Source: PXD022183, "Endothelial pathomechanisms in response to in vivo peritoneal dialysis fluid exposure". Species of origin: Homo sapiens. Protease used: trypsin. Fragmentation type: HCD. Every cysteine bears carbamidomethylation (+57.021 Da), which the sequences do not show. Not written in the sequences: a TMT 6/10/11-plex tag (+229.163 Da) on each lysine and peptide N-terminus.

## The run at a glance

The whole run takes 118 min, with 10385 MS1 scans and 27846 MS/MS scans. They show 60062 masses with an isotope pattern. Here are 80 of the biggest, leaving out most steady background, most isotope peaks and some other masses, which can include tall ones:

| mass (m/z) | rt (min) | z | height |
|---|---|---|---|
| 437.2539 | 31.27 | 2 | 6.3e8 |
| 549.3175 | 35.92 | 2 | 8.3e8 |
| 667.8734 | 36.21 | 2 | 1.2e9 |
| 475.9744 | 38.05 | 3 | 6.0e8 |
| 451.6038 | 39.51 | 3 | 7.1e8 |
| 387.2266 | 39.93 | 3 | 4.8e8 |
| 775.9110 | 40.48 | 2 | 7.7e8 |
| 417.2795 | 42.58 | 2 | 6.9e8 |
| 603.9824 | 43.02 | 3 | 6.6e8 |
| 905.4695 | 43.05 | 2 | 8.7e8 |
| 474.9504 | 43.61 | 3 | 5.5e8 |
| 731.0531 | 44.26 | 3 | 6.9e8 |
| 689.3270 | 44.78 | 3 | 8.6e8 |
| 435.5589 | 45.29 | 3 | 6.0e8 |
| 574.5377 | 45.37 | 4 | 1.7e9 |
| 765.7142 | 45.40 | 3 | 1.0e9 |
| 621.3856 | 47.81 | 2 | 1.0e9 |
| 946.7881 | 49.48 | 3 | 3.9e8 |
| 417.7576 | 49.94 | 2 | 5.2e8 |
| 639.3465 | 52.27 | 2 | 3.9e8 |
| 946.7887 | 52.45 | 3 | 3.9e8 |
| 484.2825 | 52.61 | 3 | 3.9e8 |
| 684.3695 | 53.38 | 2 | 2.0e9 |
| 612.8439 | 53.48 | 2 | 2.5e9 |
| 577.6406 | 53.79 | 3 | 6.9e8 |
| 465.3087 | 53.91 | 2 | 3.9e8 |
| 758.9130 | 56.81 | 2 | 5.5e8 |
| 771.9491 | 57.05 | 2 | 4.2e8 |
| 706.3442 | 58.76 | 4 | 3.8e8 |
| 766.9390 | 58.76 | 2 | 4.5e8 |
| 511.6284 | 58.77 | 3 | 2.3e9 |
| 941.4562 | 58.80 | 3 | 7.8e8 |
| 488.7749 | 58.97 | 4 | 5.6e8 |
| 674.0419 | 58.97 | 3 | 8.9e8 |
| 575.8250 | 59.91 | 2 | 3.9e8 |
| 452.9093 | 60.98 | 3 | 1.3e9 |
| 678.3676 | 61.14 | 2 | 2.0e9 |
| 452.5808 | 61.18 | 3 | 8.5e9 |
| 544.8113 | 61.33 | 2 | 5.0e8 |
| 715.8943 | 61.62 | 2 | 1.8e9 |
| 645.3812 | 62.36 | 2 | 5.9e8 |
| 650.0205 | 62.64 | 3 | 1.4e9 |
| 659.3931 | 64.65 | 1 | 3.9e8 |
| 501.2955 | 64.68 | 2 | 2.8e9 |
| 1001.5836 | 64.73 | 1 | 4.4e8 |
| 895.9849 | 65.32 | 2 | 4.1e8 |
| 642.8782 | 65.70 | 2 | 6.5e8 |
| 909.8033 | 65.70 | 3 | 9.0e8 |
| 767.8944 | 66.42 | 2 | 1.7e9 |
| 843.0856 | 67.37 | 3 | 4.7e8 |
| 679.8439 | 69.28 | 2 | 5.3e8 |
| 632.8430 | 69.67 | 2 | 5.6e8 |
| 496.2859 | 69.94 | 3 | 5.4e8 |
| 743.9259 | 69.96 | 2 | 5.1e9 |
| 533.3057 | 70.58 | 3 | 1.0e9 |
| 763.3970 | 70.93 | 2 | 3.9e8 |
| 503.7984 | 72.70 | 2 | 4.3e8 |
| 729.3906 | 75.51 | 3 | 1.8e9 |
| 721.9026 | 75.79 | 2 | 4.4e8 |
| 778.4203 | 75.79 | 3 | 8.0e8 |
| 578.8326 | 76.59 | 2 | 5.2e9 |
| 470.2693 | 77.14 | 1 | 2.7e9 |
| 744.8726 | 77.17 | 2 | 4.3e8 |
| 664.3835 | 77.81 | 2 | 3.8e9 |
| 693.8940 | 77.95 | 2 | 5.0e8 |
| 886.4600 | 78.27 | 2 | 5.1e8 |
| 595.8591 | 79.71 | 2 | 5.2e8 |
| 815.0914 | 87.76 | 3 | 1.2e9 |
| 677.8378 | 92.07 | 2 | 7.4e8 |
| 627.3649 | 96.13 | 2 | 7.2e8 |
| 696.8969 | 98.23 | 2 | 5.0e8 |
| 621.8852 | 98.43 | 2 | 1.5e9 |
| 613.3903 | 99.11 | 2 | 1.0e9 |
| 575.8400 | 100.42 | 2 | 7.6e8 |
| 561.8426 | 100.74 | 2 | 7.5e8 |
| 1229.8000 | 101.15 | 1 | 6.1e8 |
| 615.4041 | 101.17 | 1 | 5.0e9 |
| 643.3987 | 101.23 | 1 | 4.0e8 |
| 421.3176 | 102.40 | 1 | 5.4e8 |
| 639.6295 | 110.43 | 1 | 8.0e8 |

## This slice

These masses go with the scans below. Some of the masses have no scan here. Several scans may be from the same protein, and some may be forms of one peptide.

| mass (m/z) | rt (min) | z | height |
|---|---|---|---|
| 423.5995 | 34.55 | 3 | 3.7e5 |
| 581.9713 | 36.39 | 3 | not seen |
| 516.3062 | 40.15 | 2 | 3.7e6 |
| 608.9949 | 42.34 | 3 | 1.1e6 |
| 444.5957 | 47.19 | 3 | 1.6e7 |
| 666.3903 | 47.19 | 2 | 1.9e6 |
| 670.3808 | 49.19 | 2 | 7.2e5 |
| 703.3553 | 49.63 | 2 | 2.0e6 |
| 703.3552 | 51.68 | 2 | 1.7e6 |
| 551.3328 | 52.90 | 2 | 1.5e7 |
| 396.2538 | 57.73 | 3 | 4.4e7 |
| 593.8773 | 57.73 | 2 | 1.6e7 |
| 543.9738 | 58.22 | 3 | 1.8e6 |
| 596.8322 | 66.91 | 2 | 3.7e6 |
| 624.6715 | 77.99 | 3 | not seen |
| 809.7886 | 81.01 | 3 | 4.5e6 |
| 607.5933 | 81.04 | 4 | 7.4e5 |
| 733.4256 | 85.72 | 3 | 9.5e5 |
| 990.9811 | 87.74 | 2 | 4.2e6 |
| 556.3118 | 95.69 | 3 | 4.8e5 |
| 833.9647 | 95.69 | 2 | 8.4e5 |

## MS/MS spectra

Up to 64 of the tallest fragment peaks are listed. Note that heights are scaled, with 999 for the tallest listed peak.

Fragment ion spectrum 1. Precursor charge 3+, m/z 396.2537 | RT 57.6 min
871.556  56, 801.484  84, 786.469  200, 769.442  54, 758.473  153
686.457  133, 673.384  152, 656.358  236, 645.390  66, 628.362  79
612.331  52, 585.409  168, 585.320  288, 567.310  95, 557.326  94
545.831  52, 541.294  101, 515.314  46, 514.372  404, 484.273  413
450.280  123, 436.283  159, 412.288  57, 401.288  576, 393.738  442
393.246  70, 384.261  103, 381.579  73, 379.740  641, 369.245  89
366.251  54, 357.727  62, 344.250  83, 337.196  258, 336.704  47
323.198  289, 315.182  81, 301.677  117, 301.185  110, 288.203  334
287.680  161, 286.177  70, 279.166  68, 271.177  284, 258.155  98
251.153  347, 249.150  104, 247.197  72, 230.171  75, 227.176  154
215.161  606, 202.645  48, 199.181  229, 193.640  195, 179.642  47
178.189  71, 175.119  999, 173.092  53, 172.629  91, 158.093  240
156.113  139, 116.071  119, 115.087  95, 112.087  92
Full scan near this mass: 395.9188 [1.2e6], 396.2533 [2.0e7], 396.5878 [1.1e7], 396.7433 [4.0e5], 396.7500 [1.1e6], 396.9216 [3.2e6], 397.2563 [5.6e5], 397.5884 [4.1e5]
Peak assignments: 175.12: y1 +R, 288.20: y2 +L, 401.29: y3 +L, 514.37: y4 +L, 585.41: y5 +A, 686.46: y6 +T, 801.48: y7 +D, 193.64: b1++ +R, 251.15: b2++ +D, 301.68: b3++ +T, 673.38: b4 +A, 337.20: b4++, 786.47: b5 +L, 393.74: b5++, 450.28: b6++ +L, 158.09: y1-NH3, 271.18: y2-NH3, 384.26: y3-NH3, 484.27: b2-NH3, 585.32: b3-NH3, 656.36: b4-NH3, 769.44: b5-NH3, 645.39: a4, 758.47: a5, 173.09: internal TA, 199.18: internal LL-CO, 227.18: internal LL, 286.18: internal TAL, 112.09: imm(R-NH3), 230.17: tag ion
Suggested sequence: RDTALLLR, firm, 99%
From: Hormone-sensitive lipase (LIPE, Q05469)

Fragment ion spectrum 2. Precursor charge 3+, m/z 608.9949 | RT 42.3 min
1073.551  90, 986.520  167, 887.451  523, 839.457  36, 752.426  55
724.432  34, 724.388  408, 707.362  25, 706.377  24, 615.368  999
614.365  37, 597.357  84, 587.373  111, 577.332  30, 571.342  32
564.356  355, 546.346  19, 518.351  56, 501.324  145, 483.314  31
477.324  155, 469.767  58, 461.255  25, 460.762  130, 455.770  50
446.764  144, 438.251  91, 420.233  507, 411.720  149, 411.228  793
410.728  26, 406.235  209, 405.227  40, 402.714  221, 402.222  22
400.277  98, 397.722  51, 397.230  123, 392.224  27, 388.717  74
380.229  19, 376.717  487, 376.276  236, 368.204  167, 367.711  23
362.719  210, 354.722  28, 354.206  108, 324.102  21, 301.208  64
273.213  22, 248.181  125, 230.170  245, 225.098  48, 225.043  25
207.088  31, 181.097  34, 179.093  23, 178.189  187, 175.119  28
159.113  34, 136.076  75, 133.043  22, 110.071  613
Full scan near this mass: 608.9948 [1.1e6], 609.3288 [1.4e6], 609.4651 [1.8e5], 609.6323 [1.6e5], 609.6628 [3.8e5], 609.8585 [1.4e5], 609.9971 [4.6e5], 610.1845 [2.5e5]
Peak assignments: 376.28: y1 +K, 477.32: y2 +T, 564.36: y3 +S, 724.39: y4 +C, 887.45: y5 +Y, 986.52: y6 +V, 1073.55: y7 +S, 301.21: b1 +A, 400.28: b2 +V, 501.32: b3 +T, 615.37: b4 +N, 752.43: b5 +H, 376.72: b5++, 839.46: b6 +S, 420.23: b6++, 469.77: b7++ +V, 546.35: y3-H2O, 706.38: y4-H2O, 707.36: y4-NH3, 483.31: b3-H2O, 597.36: b4-H2O, 367.71: b5-H2O++, 368.20: b5-NH3++, 411.23: b6-H2O++, 411.72: b6-NH3++, 460.76: b7-H2O++, 461.26: b7-NH3++, 273.21: a1, 587.37: a4, 724.43: a5, 207.09: internal HS-H2O, 225.10: internal HS, 324.10: internal YC, 110.07: imm(H), 133.04: imm(C(cam)), 136.08: imm(Y), 230.17: tag ion
Suggested sequence: AVTNHSVYCSTK, firm, 99%
From: L-xylulose reductase (DCXR, Q7Z4W1)

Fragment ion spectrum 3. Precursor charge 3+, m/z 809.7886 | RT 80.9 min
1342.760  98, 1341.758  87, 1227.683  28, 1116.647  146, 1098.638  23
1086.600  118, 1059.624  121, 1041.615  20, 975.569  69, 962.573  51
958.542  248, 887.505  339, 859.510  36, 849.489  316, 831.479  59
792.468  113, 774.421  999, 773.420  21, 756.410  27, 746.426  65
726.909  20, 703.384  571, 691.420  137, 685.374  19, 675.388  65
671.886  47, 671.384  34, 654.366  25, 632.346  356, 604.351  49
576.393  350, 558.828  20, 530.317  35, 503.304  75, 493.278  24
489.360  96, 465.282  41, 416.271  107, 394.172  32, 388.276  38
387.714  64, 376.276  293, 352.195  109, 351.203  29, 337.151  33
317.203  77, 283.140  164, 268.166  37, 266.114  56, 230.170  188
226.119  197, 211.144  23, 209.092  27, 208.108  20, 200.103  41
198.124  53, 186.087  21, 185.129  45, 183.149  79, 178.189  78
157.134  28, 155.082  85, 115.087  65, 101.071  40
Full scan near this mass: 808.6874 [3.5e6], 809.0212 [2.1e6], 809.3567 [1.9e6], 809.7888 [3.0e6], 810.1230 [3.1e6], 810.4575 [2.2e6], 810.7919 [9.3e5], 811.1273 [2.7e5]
Peak assignments: 376.28: y1 +K, 489.36: y2 +L, 576.39: y3 +S, 691.42: y4 +D, 792.47: y5 +T, 849.49: y6 +G, 962.57: y7 +L, 1059.62: y8 +P, 530.32: y8++, 1116.65: y9 +G, 558.83: y9++, 1341.76: y11 +PQ, 671.38: y11++, 317.20: b1 +S, 416.27: b2 +V, 503.30: b3 +S, 632.35: b4 +E, 703.38: b5 +A, 774.42: b6 +A, 887.51: b7 +L, 958.54: b8 +A, 1086.60: b9 +Q, 831.48: y6-H2O, 1041.62: y8-H2O, 1098.64: y9-H2O, 1227.68: y10-NH3, 685.37: b5-H2O, 756.41: b6-H2O, 388.28: a2, 604.35: a4, 675.39: a5, 746.43: a6, 859.51: a7, 155.08: internal GP, 157.13: internal AL-CO, 183.15: internal PL-CO, 185.13: internal AL, 186.09: internal QG, 198.12: internal QP-CO, 200.10: internal AQ, 211.14: internal PL, 226.12: internal QP, 268.17: internal GPL, 283.14: internal PQG, 493.28: internal PQGPL, 101.07: imm(Q), 230.17: tag ion, 671.89: y11++ iso1, 1342.76: y11 iso1
Suggested sequence: SVSEAALAQPQGPLGTDSLK, firm, 99%
From: Hormone-sensitive lipase (LIPE, Q05469)

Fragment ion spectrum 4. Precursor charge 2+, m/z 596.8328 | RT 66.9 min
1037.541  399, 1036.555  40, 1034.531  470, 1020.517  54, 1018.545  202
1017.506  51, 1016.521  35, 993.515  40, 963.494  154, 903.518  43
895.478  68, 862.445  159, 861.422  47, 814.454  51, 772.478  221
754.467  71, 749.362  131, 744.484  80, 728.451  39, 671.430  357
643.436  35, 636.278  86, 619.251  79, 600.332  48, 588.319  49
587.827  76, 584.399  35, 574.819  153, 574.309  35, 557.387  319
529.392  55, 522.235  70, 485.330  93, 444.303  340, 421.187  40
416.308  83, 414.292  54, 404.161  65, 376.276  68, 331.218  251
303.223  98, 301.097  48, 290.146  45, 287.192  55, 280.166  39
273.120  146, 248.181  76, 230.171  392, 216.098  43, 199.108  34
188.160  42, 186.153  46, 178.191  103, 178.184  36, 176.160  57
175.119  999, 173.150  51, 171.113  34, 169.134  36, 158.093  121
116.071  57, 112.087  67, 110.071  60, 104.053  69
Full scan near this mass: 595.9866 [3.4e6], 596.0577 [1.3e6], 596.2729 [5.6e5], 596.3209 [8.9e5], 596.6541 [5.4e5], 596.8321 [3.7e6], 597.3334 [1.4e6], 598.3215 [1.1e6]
Peak assignments: 175.12: y1 +R, 290.15: y2 +D, 421.19: y3 +M, 522.24: y4 +T, 636.28: y5 +N, 749.36: y6 +L, 862.45: y7 +L, 331.22: b1 +T, 444.30: b2 +L, 557.39: b3 +L, 671.43: b4 +N, 772.48: b5 +T, 903.52: b6 +M, 1018.55: b7 +D, 158.09: y1-NH3, 273.12: y2-NH3, 404.16: y3-NH3, 619.25: y5-NH3, 754.47: b5-H2O, 303.22: a1, 416.31: a2, 529.39: a3, 643.44: a4, 744.48: a5, 587.83: prec-H2O++, 588.32: prec-NH3++, 216.10: internal NT, 104.05: imm(M), 112.09: imm(R-NH3), 230.17: tag ion
Suggested sequence: TLLNTMDR, firm, 99%
From: 2-oxoisovalerate dehydrogenase subunit alpha, mitochondrial (BCKDHA, P12694)

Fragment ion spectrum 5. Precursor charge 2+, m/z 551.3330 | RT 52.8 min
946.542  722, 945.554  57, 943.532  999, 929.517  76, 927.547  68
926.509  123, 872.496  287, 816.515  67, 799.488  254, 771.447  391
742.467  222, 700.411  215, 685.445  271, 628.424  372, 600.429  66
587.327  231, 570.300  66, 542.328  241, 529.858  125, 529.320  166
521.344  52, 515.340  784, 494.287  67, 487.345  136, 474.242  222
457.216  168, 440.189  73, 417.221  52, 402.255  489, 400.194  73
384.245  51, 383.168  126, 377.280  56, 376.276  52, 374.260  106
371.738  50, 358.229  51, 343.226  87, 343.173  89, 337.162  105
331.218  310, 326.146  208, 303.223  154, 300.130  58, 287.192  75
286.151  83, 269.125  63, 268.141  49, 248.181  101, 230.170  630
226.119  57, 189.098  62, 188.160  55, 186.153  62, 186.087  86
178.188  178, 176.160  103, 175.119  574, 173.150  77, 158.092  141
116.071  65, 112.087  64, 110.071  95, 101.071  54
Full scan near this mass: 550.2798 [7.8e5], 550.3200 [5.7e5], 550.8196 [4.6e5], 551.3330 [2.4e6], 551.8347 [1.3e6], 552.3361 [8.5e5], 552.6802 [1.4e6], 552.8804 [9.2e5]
Peak assignments: 175.12: y1 +R, 417.22: y4 +GGQ, 474.24: y5 +G, 587.33: y6 +L, 700.41: y7 +L, 771.45: y8 +A, 331.22: b1 +T, 402.26: b2 +A, 515.34: b3 +L, 628.42: b4 +L, 685.45: b5 +G, 742.47: b6 +G, 799.49: b7 +G, 927.55: b8 +Q, 158.09: y1-NH3, 286.15: y2-NH3, 343.17: y3-NH3, 400.19: y4-NH3, 457.22: y5-NH3, 570.30: y6-NH3, 384.25: b2-H2O, 303.22: a1, 374.26: a2, 487.35: a3, 600.43: a4, 542.33: prec-H2O++, 186.09: internal GQ, 300.13: internal GGGQ, 101.07: imm(Q), 112.09: imm(R-NH3), 230.17: tag ion
Suggested sequence: TALLGGGQR, firm, 99%
From: Propionyl-CoA carboxylase beta chain, mitochondrial (PCCB, P05166)

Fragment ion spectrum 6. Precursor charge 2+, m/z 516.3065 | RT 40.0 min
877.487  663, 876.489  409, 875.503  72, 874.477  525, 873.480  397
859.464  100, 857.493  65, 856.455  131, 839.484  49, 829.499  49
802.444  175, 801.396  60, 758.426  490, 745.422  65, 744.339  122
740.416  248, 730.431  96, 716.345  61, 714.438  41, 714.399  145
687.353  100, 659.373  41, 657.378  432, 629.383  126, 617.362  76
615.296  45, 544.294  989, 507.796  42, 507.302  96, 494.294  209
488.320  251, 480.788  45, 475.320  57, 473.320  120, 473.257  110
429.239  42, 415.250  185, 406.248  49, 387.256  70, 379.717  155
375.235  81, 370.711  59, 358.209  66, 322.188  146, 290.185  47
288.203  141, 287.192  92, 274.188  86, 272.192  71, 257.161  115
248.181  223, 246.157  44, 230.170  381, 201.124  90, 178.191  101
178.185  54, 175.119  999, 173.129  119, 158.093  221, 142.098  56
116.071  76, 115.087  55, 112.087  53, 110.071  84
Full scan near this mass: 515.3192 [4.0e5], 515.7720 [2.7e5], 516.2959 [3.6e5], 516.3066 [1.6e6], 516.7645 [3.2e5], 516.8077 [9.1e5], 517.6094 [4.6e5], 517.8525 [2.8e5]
Peak assignments: 175.12: y1 +R, 274.19: y2 +V, 375.24: y3 +T, 488.32: y4 +I, 617.36: y5 +E, 745.42: y6 +Q, 287.19: b1 +G, 415.25: b2 +Q, 544.29: b3 +E, 657.38: b4 +I, 758.43: b5 +T, 857.49: b6 +V, 158.09: y1-NH3, 257.16: y2-NH3, 358.21: y3-NH3, 740.42: b5-H2O, 839.48: b6-H2O, 387.26: a2, 629.38: a4, 730.43: a5, 829.50: a6, 507.30: prec-H2O++, 507.80: prec-NH3++, 173.13: internal TV-CO, 201.12: internal TV, 112.09: imm(R-NH3), 230.17: tag ion
Suggested sequence: GQEITVR, firm, 99%
From: Collagen alpha-1(XII) chain (COL12A1, Q99715)

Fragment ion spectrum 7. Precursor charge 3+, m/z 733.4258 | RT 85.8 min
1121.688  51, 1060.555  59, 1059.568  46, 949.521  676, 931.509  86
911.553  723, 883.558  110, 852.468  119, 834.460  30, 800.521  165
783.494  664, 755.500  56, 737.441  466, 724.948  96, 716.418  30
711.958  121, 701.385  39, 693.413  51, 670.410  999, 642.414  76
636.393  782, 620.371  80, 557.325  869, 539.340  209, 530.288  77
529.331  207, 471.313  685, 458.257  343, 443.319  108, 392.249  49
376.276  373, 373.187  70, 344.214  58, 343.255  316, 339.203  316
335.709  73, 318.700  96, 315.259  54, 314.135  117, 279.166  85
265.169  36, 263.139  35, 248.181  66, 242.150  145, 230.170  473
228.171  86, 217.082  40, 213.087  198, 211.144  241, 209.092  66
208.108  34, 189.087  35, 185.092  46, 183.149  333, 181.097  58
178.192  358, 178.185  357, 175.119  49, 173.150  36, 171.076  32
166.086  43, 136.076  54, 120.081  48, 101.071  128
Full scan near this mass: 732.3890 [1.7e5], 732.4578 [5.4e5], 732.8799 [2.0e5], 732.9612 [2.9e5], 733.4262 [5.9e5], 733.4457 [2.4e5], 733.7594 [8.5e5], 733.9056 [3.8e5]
Peak assignments: 376.28: y1 +K, 539.34: y2 +Y, 636.39: y3 +P, 318.70: y3++, 737.44: y4 +T, 852.47: y5 +D, 949.52: y6 +P, 344.21: b1 +N, 458.26: b2 +N, 557.33: b3 +V, 670.41: b4 +I, 783.49: b5 +L, 911.55: b6 +Q, 1121.69: b8 +PL, 834.46: y5-H2O, 931.51: y6-H2O, 1059.57: y7-H2O, 1060.56: y7-NH3, 530.29: y7-H2O++, 529.33: a3, 642.41: a4, 755.50: a5, 883.56: a6, 183.15: internal PL-CO, 185.09: internal PD-CO, 189.09: internal DT-CO, 211.14: internal PL, 213.09: internal PD, 217.08: internal DT, 242.15: internal LQ, 314.14: internal PDT, 339.20: internal LQP, 101.07: imm(Q), 136.08: imm(Y), 230.17: tag ion
Suggested sequence: NNVILQPLQPDTPYK, firm, 99%
From: Collagen alpha-1(XII) chain (COL12A1, Q99715)

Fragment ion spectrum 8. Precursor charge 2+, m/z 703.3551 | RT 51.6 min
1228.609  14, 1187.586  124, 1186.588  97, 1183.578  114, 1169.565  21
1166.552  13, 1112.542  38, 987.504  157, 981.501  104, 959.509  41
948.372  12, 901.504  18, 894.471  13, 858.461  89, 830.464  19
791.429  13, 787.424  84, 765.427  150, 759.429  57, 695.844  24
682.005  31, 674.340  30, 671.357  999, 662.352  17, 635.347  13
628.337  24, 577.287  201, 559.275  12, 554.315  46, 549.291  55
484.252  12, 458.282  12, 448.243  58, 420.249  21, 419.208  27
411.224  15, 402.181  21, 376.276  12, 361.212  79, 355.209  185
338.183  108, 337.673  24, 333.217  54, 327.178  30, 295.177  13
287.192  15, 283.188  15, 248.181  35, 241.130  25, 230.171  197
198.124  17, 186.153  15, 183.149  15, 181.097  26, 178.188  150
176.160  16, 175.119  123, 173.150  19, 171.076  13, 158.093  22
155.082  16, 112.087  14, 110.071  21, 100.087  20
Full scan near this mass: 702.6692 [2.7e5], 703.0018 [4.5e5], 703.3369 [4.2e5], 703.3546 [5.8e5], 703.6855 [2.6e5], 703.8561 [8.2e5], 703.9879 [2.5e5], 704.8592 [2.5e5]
Peak assignments: 175.12: y1 +R, 419.21: y3 +PM(+15.99), 361.21: b1 +M, 448.24: b2 +S, 577.29: b3 +E, 674.34: b4 +P, 787.42: b5 +I, 858.46: b6 +A, 987.50: b7 +E, 158.09: y1-NH3, 355.21: y3-CH4SO, 402.18: y3-NH3, 484.25: y4-CH4SO, 765.43: y7-CH4SO, 894.47: y8-CH4SO, 981.50: y9-CH4SO, 559.28: b3-H2O, 333.22: a1, 420.25: a2, 549.29: a3, 759.43: a5, 830.46: a6, 959.51: a7, 671.36: prec-CH4SO++, 411.22: internal EPIA, 112.09: imm(R-NH3), 230.17: tag ion
Suggested sequence: MSEPIAEPM(+15.99)R, firm, 99%
From: Hormone-sensitive lipase (LIPE, Q05469)

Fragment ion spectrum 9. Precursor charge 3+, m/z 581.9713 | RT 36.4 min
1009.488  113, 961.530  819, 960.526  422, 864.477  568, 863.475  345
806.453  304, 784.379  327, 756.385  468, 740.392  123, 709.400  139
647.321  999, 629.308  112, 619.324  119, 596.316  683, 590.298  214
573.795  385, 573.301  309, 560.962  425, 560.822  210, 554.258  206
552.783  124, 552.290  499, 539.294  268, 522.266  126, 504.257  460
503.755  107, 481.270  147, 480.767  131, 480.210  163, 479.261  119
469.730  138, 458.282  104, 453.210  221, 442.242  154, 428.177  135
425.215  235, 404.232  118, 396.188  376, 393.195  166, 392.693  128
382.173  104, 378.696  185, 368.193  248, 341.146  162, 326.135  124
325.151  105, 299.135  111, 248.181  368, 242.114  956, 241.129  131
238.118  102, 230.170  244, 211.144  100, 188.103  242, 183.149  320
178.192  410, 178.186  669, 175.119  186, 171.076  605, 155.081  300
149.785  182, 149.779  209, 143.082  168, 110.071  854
Peak assignments: 175.12: y1 +R, 442.24: y4 +P(+15.99)GP, 539.29: y5 +P, 596.32: y6 +G, 709.40: y7 +I, 806.45: y8 +P, 863.48: y9 +G, 960.53: y10 +P, 480.77: y10++, 590.30: b4, 647.32: b5 +G, 784.38: b6 +H, 392.69: b6++, 469.73: b8++ +PG, 425.22: y4-NH3, 522.27: y5-NH3, 629.31: b5-H2O, 619.32: a5, 756.39: a6, 325.15: internal GPP(+15.99)G, 110.07: imm(H), 230.17: tag ion, 481.27: y10++ iso1
Suggested sequence: DGTSGHPGPIGPP(+15.99)GPR, fair, 70%
From: Collagen alpha-1(III) chain (COL3A1, P02461), if the peptide is right

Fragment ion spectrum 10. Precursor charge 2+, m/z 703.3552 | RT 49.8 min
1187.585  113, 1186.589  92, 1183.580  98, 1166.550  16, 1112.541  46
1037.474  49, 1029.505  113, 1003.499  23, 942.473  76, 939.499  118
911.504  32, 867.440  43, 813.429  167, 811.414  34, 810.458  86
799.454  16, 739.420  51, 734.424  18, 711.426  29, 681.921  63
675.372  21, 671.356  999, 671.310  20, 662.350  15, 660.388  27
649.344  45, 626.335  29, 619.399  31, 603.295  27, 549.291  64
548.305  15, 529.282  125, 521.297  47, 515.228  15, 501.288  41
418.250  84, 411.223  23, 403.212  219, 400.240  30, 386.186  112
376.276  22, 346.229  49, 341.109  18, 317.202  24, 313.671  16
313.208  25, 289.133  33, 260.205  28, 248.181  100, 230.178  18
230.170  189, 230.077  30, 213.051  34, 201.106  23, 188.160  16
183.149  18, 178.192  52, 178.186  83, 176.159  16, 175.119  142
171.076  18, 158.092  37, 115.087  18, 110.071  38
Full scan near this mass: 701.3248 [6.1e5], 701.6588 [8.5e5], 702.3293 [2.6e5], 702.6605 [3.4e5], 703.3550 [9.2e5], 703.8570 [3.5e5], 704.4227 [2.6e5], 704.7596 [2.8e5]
Peak assignments: 175.12: y1 +R, 403.21: y3 +PM, 603.30: y5 +AE, 813.43: y7 +PI, 942.47: y8 +E, 1029.51: y9 +S, 1003.50: b7, 158.09: y1-NH3, 289.13: y2-NH3, 386.19: y3-NH3, 515.23: y4-NH3, 400.24: b2-CH4SO, 529.28: b3-CH4SO, 626.34: b4-CH4SO, 739.42: b5-CH4SO, 810.46: b6-CH4SO, 939.50: b7-CH4SO, 671.36: prec-CH4SO++, 411.22: internal EPIA, 230.17: tag ion
Suggested sequence: M(+15.99)SEPIAEPMR, firm, 99%
From: Hormone-sensitive lipase (LIPE, Q05469)

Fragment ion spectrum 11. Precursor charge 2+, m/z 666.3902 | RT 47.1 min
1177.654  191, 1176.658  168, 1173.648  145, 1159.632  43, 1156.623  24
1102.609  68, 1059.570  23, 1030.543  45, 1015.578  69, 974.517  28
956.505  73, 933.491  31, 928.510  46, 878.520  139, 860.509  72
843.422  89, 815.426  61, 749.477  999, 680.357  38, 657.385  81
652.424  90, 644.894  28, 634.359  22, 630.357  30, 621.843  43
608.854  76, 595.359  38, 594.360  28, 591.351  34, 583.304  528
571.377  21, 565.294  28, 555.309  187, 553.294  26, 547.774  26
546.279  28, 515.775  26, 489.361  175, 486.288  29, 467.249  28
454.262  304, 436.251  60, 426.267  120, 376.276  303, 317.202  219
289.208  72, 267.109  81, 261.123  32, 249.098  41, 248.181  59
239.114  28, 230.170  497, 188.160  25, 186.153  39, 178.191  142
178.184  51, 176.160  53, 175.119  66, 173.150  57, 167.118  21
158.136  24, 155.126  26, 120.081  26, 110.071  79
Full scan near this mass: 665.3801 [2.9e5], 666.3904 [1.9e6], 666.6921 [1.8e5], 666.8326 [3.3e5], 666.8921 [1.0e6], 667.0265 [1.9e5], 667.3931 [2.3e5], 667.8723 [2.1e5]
Peak assignments: 376.28: y1 +K, 489.36: y2 +L, 652.42: y3 +Y, 749.48: y4 +P, 878.52: y5 +E, 1015.58: y6 +H, 317.20: b1 +S, 454.26: b2 +H, 583.30: b3 +E, 680.36: b4 +P, 843.42: b5 +Y, 956.51: b6 +L, 860.51: y5-H2O, 436.25: b2-H2O, 565.29: b3-H2O, 289.21: a1, 426.27: a2, 555.31: a3, 815.43: a5, 928.51: a6, 657.39: prec-H2O++, 239.11: internal HE-CO, 249.10: internal HE-H2O, 261.12: internal PY, 267.11: internal HE, 110.07: imm(H), 230.17: tag ion
Suggested sequence: SHEPYLK, firm, 99%
From: Hormone-sensitive lipase (LIPE, Q05469)

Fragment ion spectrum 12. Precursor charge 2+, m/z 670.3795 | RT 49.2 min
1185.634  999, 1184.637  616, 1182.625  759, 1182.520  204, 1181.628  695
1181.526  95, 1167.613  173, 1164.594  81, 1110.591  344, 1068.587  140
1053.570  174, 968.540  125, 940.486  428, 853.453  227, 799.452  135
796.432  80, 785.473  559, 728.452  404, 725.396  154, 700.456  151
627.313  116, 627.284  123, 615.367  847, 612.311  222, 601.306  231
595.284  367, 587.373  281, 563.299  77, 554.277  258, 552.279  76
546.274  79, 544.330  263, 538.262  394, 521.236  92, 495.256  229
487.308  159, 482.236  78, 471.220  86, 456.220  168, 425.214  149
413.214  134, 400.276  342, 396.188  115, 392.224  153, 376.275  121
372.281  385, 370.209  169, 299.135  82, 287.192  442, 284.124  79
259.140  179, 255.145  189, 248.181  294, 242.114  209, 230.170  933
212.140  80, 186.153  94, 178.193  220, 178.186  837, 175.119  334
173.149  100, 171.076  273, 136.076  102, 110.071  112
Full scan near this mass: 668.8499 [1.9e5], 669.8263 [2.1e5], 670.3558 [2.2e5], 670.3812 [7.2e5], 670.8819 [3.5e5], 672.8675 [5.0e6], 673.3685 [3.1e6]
Peak assignments: 175.12: y1 +R, 612.31: y6, 725.40: y7 +I, 796.43: y8 +A, 853.45: y9 +G, 940.49: y10 +S, 1053.57: y11 +I, 287.19: b1 +G, 400.28: b2 +I, 487.31: b3 +S, 544.33: b4 +G, 615.37: b5 +A, 728.45: b6 +I, 785.47: b7 +G, 1068.59: b10 +P(+15.99)P(+15.99)G, 255.15: y2-NH3, 425.21: y4-NH3, 538.26: y5-NH3, 595.28: y6-NH3, 372.28: a2, 587.37: a5, 700.46: a6, 284.12: internal GP(+15.99)P(+15.99), 230.17: tag ion
Suggested sequence: GISGAIGP(+15.99)P(+15.99)GPR, fair, 75%
From: Collagen alpha-1(XII) chain (COL12A1, Q99715), if the peptide is right

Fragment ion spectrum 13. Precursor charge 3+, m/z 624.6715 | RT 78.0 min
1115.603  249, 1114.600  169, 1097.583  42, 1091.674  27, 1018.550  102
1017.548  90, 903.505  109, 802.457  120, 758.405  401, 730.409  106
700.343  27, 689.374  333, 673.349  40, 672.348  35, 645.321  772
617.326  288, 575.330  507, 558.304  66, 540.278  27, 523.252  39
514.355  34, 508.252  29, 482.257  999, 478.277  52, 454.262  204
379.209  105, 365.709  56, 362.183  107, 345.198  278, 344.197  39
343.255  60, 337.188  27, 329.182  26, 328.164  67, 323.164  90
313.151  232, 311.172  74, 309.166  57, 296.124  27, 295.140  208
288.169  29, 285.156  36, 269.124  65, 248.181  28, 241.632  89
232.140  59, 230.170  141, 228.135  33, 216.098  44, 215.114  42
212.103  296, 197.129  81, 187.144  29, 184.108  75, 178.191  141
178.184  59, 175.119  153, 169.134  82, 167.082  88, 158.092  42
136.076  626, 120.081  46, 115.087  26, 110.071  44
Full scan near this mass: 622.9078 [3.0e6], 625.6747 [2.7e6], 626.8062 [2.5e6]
Peak assignments: 175.12: y1 +R, 232.14: y2 +G, 379.21: y3 +F, 478.28: y4 +V, 575.33: y5 +P, 288.17: y5++, 689.37: y6 +N, 802.46: y7 +L, 903.51: y8 +T, 1017.55: y9 +N, 1114.60: y10 +P, 345.20: b1 +D, 482.26: b2 +H, 241.63: b2++, 645.32: b3 +Y, 323.16: b3++, 758.41: b4 +I, 158.09: y1-NH3, 215.11: y2-NH3, 362.18: y3-NH3, 558.30: y5-NH3, 672.35: y6-NH3, 1097.58: y10-NH3, 454.26: a2, 617.33: a3, 730.41: a4, 169.13: internal PV-CO, 184.11: internal PN-CO, 197.13: internal PV, 212.10: internal PN, 216.10: internal NT, 228.14: internal LN, 295.14: internal PNT-H2O, 311.17: internal NPV, 313.15: internal PNT, 329.18: internal NTL, 344.20: internal PVF, 540.28: internal PNTLN, 110.07: imm(H), 120.08: imm(F), 136.08: imm(Y), 230.17: tag ion, 1018.55: y9 iso1
Suggested sequence: DHYIPNTLNPVFGR, firm, 99%
From: Myoferlin (MYOF, Q9NZM1)

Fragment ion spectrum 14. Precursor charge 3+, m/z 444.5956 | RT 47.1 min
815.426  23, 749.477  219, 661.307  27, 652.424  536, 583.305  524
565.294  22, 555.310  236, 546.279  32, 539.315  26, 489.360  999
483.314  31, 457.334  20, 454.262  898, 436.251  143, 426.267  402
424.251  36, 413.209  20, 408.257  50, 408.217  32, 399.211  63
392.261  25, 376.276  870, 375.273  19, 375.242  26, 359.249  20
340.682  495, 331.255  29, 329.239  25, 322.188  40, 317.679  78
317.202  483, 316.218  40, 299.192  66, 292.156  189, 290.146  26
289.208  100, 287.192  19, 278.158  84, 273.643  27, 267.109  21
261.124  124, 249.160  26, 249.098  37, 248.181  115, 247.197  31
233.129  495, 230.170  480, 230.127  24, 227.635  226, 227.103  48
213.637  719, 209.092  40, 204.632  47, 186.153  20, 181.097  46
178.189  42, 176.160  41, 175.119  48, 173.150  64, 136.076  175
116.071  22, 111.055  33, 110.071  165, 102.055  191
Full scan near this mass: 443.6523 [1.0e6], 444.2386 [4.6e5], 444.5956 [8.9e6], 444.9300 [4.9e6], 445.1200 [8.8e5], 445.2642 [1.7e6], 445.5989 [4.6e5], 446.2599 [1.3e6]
The same neutral mass as scan 11, at another charge and at about the same time. Shared peaks include that scan's b1, b2, b3, y1, y2, y3 and y4.
Peak assignments: 376.28: y1 +K, 489.36: y2 +L, 652.42: y3 +Y, 749.48: y4 +P, 375.24: y4++, 317.20: b1 +S, 454.26: b2 +H, 227.64: b2++, 583.31: b3 +E, 292.16: b3++, 340.68: b4++ +P, 359.25: y1-NH3, 436.25: b2-H2O, 565.29: b3-H2O, 413.21: b5-H2O++, 289.21: a1, 426.27: a2, 555.31: a3, 209.09: internal EP-H2O, 227.10: internal EP, 233.13: internal PY-CO, 249.10: internal HE-H2O, 261.12: internal PY, 267.11: internal HE, 102.06: imm(E), 110.07: imm(H), 136.08: imm(Y), 230.17: tag ion
Suggested sequence: SHEPYLK, firm, 99%
From: Hormone-sensitive lipase (LIPE, Q05469)

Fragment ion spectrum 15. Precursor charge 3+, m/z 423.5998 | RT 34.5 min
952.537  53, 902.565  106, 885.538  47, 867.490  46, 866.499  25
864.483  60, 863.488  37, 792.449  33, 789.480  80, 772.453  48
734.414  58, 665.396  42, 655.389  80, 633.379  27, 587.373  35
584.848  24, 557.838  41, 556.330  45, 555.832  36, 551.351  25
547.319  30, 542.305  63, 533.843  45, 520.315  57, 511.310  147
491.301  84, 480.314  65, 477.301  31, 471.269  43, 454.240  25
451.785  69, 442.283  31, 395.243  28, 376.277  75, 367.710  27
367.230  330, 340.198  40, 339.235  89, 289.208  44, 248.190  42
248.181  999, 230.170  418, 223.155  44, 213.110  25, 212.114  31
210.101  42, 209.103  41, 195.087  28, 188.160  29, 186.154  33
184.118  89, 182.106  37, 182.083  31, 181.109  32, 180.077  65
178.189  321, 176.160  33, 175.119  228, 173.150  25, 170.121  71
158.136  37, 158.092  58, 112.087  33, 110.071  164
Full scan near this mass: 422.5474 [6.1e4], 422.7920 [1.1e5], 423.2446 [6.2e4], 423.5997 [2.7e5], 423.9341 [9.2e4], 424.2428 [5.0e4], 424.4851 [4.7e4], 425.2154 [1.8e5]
Peak assignments: -
Suggested sequence: unknown

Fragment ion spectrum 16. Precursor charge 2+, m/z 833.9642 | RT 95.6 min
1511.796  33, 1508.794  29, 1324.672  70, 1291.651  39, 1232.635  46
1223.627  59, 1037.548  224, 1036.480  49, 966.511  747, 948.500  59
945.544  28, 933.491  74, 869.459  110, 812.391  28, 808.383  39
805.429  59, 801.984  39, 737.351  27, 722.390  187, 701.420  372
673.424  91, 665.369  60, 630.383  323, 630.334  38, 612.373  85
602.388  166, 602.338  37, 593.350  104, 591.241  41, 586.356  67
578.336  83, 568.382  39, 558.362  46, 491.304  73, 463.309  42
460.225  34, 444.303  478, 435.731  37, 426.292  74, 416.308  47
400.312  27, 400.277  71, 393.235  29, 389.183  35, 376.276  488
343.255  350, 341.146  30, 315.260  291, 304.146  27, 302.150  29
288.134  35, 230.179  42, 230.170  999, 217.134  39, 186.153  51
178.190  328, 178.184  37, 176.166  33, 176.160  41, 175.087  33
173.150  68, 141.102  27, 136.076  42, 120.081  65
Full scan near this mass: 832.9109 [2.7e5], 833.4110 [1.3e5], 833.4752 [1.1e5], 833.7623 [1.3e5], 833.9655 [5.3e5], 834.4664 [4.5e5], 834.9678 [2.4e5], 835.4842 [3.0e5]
Peak assignments: 376.28: y1 +K, 491.30: y2 +D, 578.34: y3 +S, 665.37: y4 +S, 722.39: y5 +G, 869.46: y6 +F, 966.51: y7 +P, 1037.55: y8 +A, 1223.63: y9 +W, 1324.67: y10 +T, 343.26: b1 +I, 444.30: b2 +T, 630.38: b3 +W, 701.42: b4 +A, 945.54: b6 +PF, 1291.65: b10, 948.50: y7-H2O, 426.29: b2-H2O, 612.37: b3-H2O, 315.26: a1, 416.31: a2, 602.39: a3, 673.42: a4, 288.13: internal TW, 302.15: internal PFG, 389.18: internal PFGS, 591.24: internal PFGSSD, 120.08: imm(F), 230.17: tag ion
Suggested sequence: ITWAPFGSSDK, firm, 99%
From: Collagen alpha-1(XII) chain (COL12A1, Q99715)

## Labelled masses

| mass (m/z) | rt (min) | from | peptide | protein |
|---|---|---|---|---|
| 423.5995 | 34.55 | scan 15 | unlabelled | - |
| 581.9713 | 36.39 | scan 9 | DGTSGHPGPIGPP(+15.99)GPR (uncertain) | COL3A1, if the peptide is right |
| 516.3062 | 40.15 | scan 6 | GQEITVR | COL12A1 |
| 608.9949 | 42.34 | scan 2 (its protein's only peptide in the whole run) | AVTNHSVYCSTK | DCXR (rests on one peptide) |
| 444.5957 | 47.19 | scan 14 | SHEPYLK | LIPE |
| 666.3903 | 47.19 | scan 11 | SHEPYLK | LIPE |
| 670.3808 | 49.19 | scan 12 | GISGAIGP(+15.99)P(+15.99)GPR (uncertain) | COL12A1, if the peptide is right |
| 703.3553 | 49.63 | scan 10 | M(+15.99)SEPIAEPMR | LIPE |
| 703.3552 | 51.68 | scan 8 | MSEPIAEPM(+15.99)R | LIPE |
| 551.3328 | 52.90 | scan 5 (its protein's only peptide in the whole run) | TALLGGGQR | PCCB (rests on one peptide) |
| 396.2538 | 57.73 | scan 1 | RDTALLLR | LIPE |
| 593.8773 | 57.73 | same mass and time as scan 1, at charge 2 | RDTALLLR | LIPE |
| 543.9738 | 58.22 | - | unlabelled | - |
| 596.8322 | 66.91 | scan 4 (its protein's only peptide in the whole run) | TLLNTMDR | BCKDHA (rests on one peptide) |
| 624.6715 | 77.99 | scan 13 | DHYIPNTLNPVFGR | MYOF |
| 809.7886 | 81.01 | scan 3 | SVSEAALAQPQGPLGTDSLK | LIPE |
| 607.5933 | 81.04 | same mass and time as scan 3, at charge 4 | SVSEAALAQPQGPLGTDSLK | LIPE |
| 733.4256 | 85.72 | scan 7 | NNVILQPLQPDTPYK | COL12A1 |
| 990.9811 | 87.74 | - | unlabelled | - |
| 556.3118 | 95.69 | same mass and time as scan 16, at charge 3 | ITWAPFGSSDK | COL12A1 |
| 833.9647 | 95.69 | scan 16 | ITWAPFGSSDK | COL12A1 |

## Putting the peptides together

- Scans 1, 3, 8, 10, 11 and 14: 4 peptides of Hormone-sensitive lipase (LIPE, Q05469). These scans cover residues 662-668, 811-818, 842-851 and 853-872 of its 1076 residues.
- Scans 6, 7 and 16: 3 peptides of Collagen alpha-1(XII) chain (COL12A1, Q99715). These scans cover residues 1687-1697, 2078-2092 and 2245-2251 of its 3063 residues. Scan 12 may belong here too.